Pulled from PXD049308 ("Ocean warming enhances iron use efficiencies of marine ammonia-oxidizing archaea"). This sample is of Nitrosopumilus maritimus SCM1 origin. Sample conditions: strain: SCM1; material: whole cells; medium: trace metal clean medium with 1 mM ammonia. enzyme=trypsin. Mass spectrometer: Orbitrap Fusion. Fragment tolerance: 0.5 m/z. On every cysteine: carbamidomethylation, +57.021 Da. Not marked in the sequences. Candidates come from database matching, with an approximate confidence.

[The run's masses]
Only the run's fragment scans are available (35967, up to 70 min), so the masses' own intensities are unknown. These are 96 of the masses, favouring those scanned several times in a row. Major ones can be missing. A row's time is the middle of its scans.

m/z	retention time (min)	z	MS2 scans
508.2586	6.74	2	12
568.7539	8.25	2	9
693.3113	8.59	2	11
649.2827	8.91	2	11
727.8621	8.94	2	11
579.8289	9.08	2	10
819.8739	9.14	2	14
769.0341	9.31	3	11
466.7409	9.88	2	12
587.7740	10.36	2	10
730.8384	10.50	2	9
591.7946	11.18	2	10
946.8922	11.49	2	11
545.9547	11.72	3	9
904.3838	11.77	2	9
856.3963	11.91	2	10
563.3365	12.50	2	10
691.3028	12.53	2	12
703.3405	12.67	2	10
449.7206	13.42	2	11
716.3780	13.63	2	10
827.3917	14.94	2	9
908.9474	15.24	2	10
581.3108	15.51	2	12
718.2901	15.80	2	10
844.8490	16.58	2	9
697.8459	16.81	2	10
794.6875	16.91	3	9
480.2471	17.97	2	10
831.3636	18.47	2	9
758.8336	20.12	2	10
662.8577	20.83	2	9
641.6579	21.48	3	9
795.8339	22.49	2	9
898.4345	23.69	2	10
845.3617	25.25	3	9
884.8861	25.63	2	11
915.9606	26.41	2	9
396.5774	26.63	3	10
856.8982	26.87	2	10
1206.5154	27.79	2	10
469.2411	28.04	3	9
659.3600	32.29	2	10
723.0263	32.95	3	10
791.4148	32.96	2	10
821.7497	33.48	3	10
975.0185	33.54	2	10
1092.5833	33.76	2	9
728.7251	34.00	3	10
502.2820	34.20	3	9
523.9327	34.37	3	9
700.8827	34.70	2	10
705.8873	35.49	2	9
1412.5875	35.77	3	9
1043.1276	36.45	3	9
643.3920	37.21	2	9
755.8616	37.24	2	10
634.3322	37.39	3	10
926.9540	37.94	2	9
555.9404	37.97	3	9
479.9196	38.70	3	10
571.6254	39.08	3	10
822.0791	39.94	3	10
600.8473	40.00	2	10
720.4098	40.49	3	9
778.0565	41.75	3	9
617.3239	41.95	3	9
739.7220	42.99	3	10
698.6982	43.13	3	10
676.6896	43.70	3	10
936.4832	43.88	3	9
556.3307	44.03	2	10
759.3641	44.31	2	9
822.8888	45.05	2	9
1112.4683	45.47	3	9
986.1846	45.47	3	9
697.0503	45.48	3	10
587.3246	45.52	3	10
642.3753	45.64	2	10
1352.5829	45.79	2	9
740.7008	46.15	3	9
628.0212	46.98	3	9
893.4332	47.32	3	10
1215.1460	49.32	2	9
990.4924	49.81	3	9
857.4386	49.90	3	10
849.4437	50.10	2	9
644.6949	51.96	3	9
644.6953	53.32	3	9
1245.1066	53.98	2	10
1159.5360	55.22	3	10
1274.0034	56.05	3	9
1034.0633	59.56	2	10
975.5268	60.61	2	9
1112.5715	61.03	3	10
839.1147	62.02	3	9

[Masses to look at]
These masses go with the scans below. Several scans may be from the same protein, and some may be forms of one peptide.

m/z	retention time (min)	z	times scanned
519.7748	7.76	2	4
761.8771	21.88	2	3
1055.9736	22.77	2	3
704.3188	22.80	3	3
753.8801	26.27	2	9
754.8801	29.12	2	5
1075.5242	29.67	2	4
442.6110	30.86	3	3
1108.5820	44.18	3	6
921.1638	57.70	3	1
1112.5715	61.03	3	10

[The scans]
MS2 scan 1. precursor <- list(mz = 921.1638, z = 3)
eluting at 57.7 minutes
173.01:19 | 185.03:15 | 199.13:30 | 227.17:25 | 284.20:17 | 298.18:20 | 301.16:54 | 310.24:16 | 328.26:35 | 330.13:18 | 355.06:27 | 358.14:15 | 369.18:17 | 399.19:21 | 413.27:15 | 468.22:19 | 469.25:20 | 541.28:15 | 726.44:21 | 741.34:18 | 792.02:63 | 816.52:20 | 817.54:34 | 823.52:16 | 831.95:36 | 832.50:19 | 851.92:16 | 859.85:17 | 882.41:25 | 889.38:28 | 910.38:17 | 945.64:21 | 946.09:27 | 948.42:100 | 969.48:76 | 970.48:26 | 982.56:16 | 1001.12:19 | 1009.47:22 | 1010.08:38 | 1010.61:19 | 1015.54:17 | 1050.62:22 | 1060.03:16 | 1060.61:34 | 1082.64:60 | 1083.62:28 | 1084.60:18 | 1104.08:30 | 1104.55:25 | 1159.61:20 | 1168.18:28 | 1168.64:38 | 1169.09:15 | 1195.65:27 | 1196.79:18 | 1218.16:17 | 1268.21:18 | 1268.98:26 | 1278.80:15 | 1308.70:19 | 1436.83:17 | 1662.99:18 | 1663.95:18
Ranked matches: {"ILTVESTGALNPEQIILSGVEEVGHR": 0.99}
Fragment ions: 969.48 (y_9), 1082.64 (y_10), 831.95 (y_15++), 328.26 (b_3), 199.13 (a_2), 1083.62 (y_10 13C), 889.38 (y_16++), 1168.18 (y_22++), 1195.65 (y_11), 970.48 (y_9 13C), 227.17 (b_2), 882.41 (y_8), 1009.47 (y_19++ or b_20-H2O++), 945.64 (y_17++), 726.44 (y_6 or b_7-H2O), 468.22 (y_4), 1308.70 (y_12), 1268.21 (y_24++), 1196.79 (y_11 13C), 369.18 (y_3), 1436.83 (y_13), 1060.03 (y_20++), 310.24 (b_3-H2O), 185.03 (y_3++), 413.27 (y_7++)

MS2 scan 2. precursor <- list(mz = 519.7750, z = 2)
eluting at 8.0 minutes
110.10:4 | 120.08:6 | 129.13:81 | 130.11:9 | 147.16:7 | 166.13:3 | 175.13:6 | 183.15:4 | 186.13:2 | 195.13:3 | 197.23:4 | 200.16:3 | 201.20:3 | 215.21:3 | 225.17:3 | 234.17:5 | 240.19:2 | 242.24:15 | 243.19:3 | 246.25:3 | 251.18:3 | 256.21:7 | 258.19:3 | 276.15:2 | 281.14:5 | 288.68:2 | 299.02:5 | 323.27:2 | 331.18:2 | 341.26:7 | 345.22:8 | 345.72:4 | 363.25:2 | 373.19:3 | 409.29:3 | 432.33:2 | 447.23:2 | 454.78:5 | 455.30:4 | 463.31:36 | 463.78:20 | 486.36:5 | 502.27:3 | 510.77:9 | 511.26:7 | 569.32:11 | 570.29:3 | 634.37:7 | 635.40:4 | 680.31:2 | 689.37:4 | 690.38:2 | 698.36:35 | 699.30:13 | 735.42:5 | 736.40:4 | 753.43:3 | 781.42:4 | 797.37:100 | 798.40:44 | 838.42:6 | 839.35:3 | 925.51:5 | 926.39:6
Ranked matches: {"IKVECYAR": 0.99}
Fragment ions: 797.37 (y_6), 798.40 (y_6 13C), 463.31 (y_7++), 698.36 (y_5), 242.24 (b_2), 699.30 (y_5 13C), 569.32 (y_4), 510.77 (parent-H2O++), 341.26 (b_3), 175.13 (y_1), 925.51 (y_7), 570.29 (y_4 13C), 225.17 (b_2-NH3), 409.29 (y_3), 246.25 (y_2), 323.27 (b_3-H2O), 680.31 (y_5-H2O)

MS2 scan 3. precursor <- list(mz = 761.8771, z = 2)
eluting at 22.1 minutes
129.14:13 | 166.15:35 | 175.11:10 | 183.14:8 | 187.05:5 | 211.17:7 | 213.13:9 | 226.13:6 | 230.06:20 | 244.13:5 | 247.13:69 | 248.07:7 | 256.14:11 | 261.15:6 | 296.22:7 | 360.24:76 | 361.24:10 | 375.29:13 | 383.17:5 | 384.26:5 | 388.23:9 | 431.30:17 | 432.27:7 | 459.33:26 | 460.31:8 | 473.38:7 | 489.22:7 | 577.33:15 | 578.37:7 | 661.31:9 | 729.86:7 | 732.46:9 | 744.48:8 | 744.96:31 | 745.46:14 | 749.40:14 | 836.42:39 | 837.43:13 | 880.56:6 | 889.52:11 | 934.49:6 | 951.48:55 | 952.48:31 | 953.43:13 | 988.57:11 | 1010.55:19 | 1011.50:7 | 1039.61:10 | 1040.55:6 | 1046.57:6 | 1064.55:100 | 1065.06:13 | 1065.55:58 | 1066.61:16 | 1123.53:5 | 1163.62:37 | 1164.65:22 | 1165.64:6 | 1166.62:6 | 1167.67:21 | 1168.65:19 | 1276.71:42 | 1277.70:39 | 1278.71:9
Ranked matches: {"VM(ox)LVLDSGDSDVTR": 0.99}
Fragment ions: 1064.55 (y_10), 360.24 (b_3), 247.13 (b_2), 951.48 (y_9), 1276.71 (y_12), 1277.70 (y_12 13C), 836.42 (y_8), 1163.62 (y_11), 952.48 (y_9 13C), 459.33 (b_4), 1164.65 (y_11 13C), 431.30 (a_4), 577.33 (y_5), 749.40 (y_7), 375.29 (y_3), 837.43 (y_8 13C), 361.24 (b_3 13C), 175.11 (y_1), 732.46 (y_7-NH3), 460.31 (b_4 13C), 473.38 (y_4-NH3), 578.37 (y_5 13C), 934.49 (y_9-NH3), 1046.57 (y_10-H2O)

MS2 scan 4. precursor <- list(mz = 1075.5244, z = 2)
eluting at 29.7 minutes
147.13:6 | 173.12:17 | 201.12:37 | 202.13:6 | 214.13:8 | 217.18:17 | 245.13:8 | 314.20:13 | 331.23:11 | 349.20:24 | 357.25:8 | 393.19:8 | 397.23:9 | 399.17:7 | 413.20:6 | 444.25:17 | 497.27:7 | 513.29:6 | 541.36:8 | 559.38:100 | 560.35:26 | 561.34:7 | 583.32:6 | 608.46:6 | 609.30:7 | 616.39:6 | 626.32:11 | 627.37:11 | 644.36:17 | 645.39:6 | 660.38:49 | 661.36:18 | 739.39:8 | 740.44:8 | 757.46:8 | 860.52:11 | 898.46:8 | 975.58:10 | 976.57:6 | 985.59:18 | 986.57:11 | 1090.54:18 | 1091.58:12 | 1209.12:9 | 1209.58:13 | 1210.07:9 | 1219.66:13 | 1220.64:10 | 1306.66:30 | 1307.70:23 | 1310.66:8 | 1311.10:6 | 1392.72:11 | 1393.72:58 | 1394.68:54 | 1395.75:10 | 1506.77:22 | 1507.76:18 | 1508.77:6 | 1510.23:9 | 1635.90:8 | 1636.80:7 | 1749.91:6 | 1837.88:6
Ranked matches: {"TVLSNELSSEDDSITPISDK": 0.99}
Fragment ions: 559.38 (y_5), 1393.72 (y_13), 1394.68 (y_13 13C), 660.38 (y_6), 201.12 (b_2), 1306.66 (y_12), 560.35 (y_5 13C), 349.20 (y_3), 1307.70 (y_12 13C), 1506.77 (y_14), 1507.76 (y_14 13C), 1090.54 (y_10), 661.36 (y_6 13C), 173.12 (a_2), 644.36 (b_6), 444.25 (y_4-H2O), 314.20 (b_3), 1219.66 (y_11), 1091.58 (y_10 13C), 331.23 (y_3-H2O), 860.52 (y_8), 627.37 (b_6-NH3), 626.32 (b_6-H2O), 1220.64 (y_11 13C), 975.58 (y_9), 757.46 (b_7), 245.13 (y_2-NH3), 739.39 (b_7-H2O), 1635.90 (y_15), 541.36 (y_5-H2O), 1636.80 (y_15 13C), 497.27 (b_5-H2O), 976.57 (y_9 13C), 1749.91 (y_16), 616.39 (a_6), 147.13 (y_1), 645.39 (b_6 13C)

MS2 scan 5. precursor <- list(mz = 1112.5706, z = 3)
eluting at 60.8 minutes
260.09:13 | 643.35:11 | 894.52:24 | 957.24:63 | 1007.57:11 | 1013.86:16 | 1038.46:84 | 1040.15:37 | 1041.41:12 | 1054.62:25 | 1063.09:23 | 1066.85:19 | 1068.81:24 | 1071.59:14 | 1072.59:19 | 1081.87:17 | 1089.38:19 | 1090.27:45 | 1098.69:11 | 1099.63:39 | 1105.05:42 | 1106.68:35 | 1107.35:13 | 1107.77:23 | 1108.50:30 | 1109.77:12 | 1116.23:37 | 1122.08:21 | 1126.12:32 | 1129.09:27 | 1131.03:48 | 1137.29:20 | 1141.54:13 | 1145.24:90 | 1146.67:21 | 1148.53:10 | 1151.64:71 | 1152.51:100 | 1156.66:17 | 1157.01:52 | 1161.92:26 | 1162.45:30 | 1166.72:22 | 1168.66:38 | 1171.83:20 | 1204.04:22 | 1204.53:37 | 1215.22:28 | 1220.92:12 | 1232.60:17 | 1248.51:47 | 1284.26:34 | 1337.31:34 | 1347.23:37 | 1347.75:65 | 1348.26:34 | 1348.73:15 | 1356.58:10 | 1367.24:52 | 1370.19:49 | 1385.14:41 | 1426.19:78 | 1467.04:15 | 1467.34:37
Ranked matches: {"VCLNGVPVFAVDTVDIIENSSVLPDEGLAHR": 0.60}
Fragment ions: 1347.23 (y_25++), 894.52 (y_8), 1063.09 (b_20-H2O++), 1166.72 (y_22-H2O++), 1156.66 (b_11), 260.09 (b_2), 1007.57 (y_9), 643.35 (b_6)

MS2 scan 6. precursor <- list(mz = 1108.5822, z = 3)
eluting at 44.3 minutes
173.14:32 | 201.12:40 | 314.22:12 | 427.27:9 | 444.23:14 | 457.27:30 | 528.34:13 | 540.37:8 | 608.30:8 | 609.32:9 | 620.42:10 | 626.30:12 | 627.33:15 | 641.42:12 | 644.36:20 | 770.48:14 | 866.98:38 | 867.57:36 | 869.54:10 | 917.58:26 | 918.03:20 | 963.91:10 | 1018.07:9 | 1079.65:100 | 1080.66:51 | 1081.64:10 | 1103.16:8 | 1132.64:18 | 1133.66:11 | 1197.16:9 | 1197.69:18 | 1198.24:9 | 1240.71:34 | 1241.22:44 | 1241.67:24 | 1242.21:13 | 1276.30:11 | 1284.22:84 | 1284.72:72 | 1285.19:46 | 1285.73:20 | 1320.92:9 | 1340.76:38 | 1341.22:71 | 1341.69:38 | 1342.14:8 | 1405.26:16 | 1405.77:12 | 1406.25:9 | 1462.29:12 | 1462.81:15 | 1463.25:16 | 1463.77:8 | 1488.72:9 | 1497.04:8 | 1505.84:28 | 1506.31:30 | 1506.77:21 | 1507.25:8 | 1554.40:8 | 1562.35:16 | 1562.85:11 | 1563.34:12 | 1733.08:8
Against scan 4, this peptide measures about 1173.69 Da heavier. Shared peaks include that scan's b_2, b_3 and b_6. Shifted by that mass: that scan's y_1 to 1320.92 (y_12 here), y_5 to 1733.08 (y_16 here).
Ranked matches: {"TVLSNELSSEDDSITPISDKIPIVELAPGQR": 0.99}
Fragment ions: 1079.65 (y_10), 1284.22 (y_24++), 1080.66 (y_10 13C), 201.12 (b_2), 1340.76 (y_25++), 866.98 (y_16++), 1240.71 (y_23++), 173.14 (a_2), 457.27 (y_4), 1505.84 (y_28++ or y_14-NH3), 917.58 (y_17++), 644.36 (b_6), 1132.64 (y_21++), 1405.26 (y_26++), 1562.35 (y_29++), 627.33 (b_6-NH3), 770.48 (y_7), 528.34 (y_5), 314.22 (b_3), 626.30 (b_6-H2O), 641.42 (y_6), 1462.29 (y_27++), 869.54 (y_8), 1320.92 (y_12), 1018.07 (y_19++), 1197.16 (y_22++), 1733.08 (y_16)

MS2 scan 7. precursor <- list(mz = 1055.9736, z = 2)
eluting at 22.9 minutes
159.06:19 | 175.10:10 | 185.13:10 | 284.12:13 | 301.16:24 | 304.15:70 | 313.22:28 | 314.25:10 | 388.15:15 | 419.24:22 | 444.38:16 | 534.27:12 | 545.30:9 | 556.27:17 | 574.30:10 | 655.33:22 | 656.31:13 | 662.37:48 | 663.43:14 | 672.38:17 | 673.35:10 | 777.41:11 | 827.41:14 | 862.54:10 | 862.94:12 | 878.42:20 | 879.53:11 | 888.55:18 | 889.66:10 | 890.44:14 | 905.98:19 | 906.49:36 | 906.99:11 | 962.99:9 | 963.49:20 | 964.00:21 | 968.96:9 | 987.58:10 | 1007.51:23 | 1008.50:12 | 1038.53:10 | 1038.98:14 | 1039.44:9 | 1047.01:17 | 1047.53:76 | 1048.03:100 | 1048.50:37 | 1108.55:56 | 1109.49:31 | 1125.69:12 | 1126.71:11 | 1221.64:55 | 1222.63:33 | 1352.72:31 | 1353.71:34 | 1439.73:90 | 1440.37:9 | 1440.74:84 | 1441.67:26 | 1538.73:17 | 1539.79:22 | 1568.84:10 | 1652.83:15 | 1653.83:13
Ranked matches: {"WNSANVSMLTETDKDDER": 0.99}
Fragment ions: 1439.73 (y_12), 304.15 (y_2), 1108.55 (y_9), 1221.64 (y_10), 662.37 (y_5), 1222.63 (y_10 13C), 1352.72 (y_11), 1109.49 (y_9 13C), 301.16 (b_2), 1007.51 (y_8), 655.33 (b_6-NH3), 419.24 (y_3), 878.42 (y_7), 905.98 (y_16++), 556.27 (b_5-NH3), 672.38 (b_6), 1538.73 (y_13), 1047.01 (parent-H2O++), 388.15 (b_3), 1652.83 (y_14), 663.43 (y_5 13C), 890.44 (b_8), 1653.83 (y_14 13C), 284.12 (b_2-NH3), 534.27 (y_4), 1008.50 (y_8 13C), 777.41 (y_6), 879.53 (y_7 13C), 175.10 (y_1), 673.35 (b_6 13C), 862.54 (y_15++ or a_8), 545.30 (a_5), 968.96 (b_17++), 962.99 (y_17++)

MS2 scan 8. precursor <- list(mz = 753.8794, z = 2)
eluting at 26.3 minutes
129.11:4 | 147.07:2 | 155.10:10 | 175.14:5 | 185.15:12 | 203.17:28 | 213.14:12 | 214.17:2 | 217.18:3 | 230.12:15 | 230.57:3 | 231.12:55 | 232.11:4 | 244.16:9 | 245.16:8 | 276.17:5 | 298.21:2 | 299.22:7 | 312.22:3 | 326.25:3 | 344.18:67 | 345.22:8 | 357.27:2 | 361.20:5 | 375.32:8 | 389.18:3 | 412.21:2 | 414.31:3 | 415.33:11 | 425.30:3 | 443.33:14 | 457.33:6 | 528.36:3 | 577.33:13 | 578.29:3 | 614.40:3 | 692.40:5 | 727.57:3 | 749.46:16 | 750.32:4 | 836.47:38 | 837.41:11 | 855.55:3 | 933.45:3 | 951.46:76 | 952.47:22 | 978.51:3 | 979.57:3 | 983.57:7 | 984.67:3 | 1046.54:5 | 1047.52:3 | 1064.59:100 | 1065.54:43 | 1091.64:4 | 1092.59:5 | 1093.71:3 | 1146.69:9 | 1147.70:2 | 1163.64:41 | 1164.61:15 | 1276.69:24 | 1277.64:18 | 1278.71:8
Compared with scan 3, the neutral mass is about 16.00 Da lighter. The peaks in common include scan 3's y_3, y_5, y_7, y_8, y_9, y_10, y_11 and y_12. Shifted by that mass: scan 3's b_2 to 231.12, b_3 to 344.18, b_4 to 443.33.
Ranked matches: {"VMLVLDSGDSDVTR": 0.99}
Fragment ions: 1064.59 (y_10), 951.46 (y_9), 344.18 (b_3), 231.12 (b_2), 1065.54 (y_10 13C), 1163.64 (y_11), 836.47 (y_8), 203.17 (a_2), 1276.69 (y_12), 952.47 (y_9 13C), 1277.64 (y_12 13C), 749.46 (y_7), 1164.61 (y_11 13C), 443.33 (b_4), 577.33 (y_5), 213.14 (b_2-H2O), 837.41 (y_8 13C), 415.33 (a_4), 375.32 (y_3), 692.40 (y_6), 175.14 (y_1), 1046.54 (y_10-H2O), 276.17 (y_2), 750.32 (y_7 13C), 933.45 (y_9-H2O), 578.29 (y_5 13C), 425.30 (b_4-H2O), 326.25 (b_3-H2O), 528.36 (a_5), 357.27 (y_3-H2O)

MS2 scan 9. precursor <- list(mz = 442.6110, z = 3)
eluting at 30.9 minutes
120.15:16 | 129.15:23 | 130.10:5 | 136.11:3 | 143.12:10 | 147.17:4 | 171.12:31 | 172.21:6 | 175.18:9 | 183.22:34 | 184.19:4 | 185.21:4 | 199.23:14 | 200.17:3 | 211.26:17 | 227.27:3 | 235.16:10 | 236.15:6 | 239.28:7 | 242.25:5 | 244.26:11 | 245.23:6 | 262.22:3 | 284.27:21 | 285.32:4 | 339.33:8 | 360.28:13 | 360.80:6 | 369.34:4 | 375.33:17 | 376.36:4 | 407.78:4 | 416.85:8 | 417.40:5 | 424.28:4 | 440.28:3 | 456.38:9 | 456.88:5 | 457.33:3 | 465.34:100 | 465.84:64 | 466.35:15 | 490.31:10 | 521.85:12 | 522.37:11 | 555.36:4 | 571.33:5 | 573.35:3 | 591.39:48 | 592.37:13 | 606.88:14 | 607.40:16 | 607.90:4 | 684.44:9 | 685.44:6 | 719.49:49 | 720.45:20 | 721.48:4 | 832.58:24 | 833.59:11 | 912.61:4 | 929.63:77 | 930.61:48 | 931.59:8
Ranked matches: {"LGLIPLKTDLSR": 0.99}
Fragment ions: 465.34 (y_8++), 929.63 (y_8), 719.49 (y_6), 591.39 (y_5), 930.61 (y_8 13C), 171.12 (b_2), 832.58 (y_7), 284.27 (b_3), 720.45 (y_6 13C), 375.33 (y_3), 606.88 (y_11++), 199.23 (b_4++), 592.37 (y_5 13C), 360.28 (y_6++), 521.85 (y_9++), 244.26 (y_2-H2O), 833.59 (y_7 13C), 490.31 (y_4), 456.38 (y_8-H2O++), 175.18 (y_1), 416.85 (y_7++), 376.36 (y_3 13C), 369.34 (a_4), 912.61 (y_8-NH3), 407.78 (y_7-H2O++), 262.22 (y_2), 573.35 (y_5-H2O)

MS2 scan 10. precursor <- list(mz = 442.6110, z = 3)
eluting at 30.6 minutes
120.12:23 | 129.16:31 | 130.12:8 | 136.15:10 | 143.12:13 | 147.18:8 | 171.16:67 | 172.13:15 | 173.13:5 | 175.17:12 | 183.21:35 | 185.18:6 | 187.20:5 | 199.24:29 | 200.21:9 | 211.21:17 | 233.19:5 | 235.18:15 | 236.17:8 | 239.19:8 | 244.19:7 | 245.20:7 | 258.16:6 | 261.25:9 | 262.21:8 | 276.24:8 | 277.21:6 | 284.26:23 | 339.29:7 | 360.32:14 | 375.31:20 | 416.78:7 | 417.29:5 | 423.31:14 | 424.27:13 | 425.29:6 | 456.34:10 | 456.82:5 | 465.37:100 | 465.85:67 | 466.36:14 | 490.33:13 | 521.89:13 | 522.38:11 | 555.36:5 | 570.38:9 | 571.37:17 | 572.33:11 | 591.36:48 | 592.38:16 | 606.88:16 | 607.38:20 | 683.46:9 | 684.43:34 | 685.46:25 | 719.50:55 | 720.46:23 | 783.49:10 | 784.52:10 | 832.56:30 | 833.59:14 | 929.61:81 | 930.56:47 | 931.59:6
The same precursor as scan 9 and at about the same time. The peaks in common include that scan's y_6, y_6++, y_7, y_7++, y_8, y_8++, y_9++ and y_11++.
Ranked matches: {"LGLIPLKTDLSR": 0.99}
Fragment ions: 465.37 (y_8++), 929.61 (y_8), 171.16 (b_2), 719.50 (y_6), 591.36 (y_5), 930.56 (y_8 13C), 832.56 (y_7), 284.26 (b_3), 720.46 (y_6 13C), 375.31 (y_3), 592.38 (y_5 13C), 606.88 (y_11++), 360.32 (y_6++), 833.59 (y_7 13C), 521.89 (y_9++), 490.33 (y_4), 175.17 (y_1), 456.34 (y_8-H2O++), 262.21 (y_2), 244.19 (y_2-H2O), 416.78 (y_7++)

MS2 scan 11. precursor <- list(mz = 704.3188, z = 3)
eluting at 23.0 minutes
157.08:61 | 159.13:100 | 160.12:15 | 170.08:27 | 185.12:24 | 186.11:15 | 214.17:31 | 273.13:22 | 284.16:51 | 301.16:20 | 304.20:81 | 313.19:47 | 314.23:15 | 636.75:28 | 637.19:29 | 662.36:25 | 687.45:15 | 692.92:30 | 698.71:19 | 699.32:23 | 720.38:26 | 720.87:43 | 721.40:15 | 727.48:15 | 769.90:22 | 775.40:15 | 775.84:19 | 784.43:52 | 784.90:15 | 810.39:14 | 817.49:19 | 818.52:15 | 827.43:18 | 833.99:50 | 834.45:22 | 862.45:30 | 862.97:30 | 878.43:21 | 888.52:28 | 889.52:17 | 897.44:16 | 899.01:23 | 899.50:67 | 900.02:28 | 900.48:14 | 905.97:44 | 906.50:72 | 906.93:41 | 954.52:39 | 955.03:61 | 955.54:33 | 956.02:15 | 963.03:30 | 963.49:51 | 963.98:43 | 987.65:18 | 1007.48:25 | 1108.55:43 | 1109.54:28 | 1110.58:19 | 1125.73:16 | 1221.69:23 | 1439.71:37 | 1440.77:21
Same neutral mass as scan 7, in a different charge state and at about the same time. Shared peaks include that scan's y_5, y_7, y_8, y_9, y_10, y_12, y_16++ and y_17++.
Ranked matches: {"WNSANVSMLTETDKDDER": 0.99}
Fragment ions: 159.13 (Imm-W), 304.20 (y_2), 157.08 (y_1-H2O), 284.16 (b_2-NH3), 905.97 (y_16++), 1108.55 (y_9), 1439.71 (y_12), 862.45 (y_15++), 963.03 (y_17++), 1109.54 (y_9 13C), 720.38 (y_12++), 662.36 (y_5), 1007.48 (y_8), 1221.69 (y_10), 769.90 (y_13++), 273.13 (a_2), 1440.77 (y_12 13C), 878.43 (y_7), 301.16 (b_2), 698.71 (parent-H2O+++)

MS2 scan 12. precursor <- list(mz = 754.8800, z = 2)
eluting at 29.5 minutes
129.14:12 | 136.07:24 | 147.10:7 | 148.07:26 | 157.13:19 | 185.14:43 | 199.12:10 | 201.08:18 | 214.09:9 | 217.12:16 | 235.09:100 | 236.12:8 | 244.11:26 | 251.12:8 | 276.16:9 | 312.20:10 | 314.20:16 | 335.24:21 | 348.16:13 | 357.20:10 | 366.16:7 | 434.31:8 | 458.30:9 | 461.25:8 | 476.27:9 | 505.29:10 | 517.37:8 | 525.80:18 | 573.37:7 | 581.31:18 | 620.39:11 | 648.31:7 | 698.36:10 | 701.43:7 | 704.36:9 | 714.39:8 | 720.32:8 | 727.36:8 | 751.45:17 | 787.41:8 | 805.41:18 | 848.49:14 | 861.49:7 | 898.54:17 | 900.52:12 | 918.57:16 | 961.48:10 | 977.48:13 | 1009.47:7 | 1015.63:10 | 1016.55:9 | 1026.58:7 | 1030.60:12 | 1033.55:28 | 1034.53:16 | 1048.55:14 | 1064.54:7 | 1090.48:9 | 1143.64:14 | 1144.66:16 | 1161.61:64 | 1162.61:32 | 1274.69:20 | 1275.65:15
Ranked matches: {"LAEFKDTIDQISE": 0.98}
Fragment ions: 235.09 (y_2), 1161.61 (b_10), 185.14 (b_2), 1162.61 (b_10 13C), 1033.55 (b_9), 148.07 (y_1), 1274.69 (b_11), 157.13 (a_2), 581.31 (b_10++), 805.41 (y_7 or b_7), 918.57 (b_8), 1144.66 (b_10-NH3), 314.20 (b_3), 217.12 (y_2-H2O), 1034.53 (b_9 13C), 1275.65 (b_11 13C), 1143.64 (b_10-H2O), 1048.55 (y_9), 348.16 (y_3), 900.52 (b_8-H2O), 698.36 (y_12++), 458.30 (y_4-H2O), 704.36 (y_6 or b_6), 476.27 (y_4), 787.41 (b_7-H2O or y_7-H2O), 517.37 (b_9++), 461.25 (b_4), 573.37 (y_5-H2O)

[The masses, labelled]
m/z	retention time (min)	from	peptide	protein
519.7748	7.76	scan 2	IKVECYAR	rpo3
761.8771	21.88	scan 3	VM(ox)LVLDSGDSDVTR	rpo3
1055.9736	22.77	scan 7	WNSANVSMLTETDKDDER	rpo3
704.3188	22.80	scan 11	WNSANVSMLTETDKDDER	rpo3
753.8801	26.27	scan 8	VMLVLDSGDSDVTR	rpo3
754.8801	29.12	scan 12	LAEFKDTIDQISE	rpo3
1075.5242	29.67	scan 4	TVLSNELSSEDDSITPISDK	rpo3
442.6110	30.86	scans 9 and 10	LGLIPLKTDLSR	rpo3
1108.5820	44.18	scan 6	TVLSNELSSEDDSITPISDKIPIVELAPGQR	rpo3
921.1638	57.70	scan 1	ILTVESTGALNPEQIILSGVEEVGHR	rpo3
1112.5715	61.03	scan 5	VCLNGVPVFAVDTVDIIENSSVLPDEGLAHR (uncertain)	rpo3, if the peptide is right

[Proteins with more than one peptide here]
- Scans 1, 2, 3, 4, 6, 7, 8, 9, 10, 11 and 12: 8 peptides of DNA-directed RNA polymerase subunit Rpo3 (rpo3, A9A5C5). These scans cover residues 72-83, 103-155 and 165-221 of its 221 residues. Scan 5 may belong here too.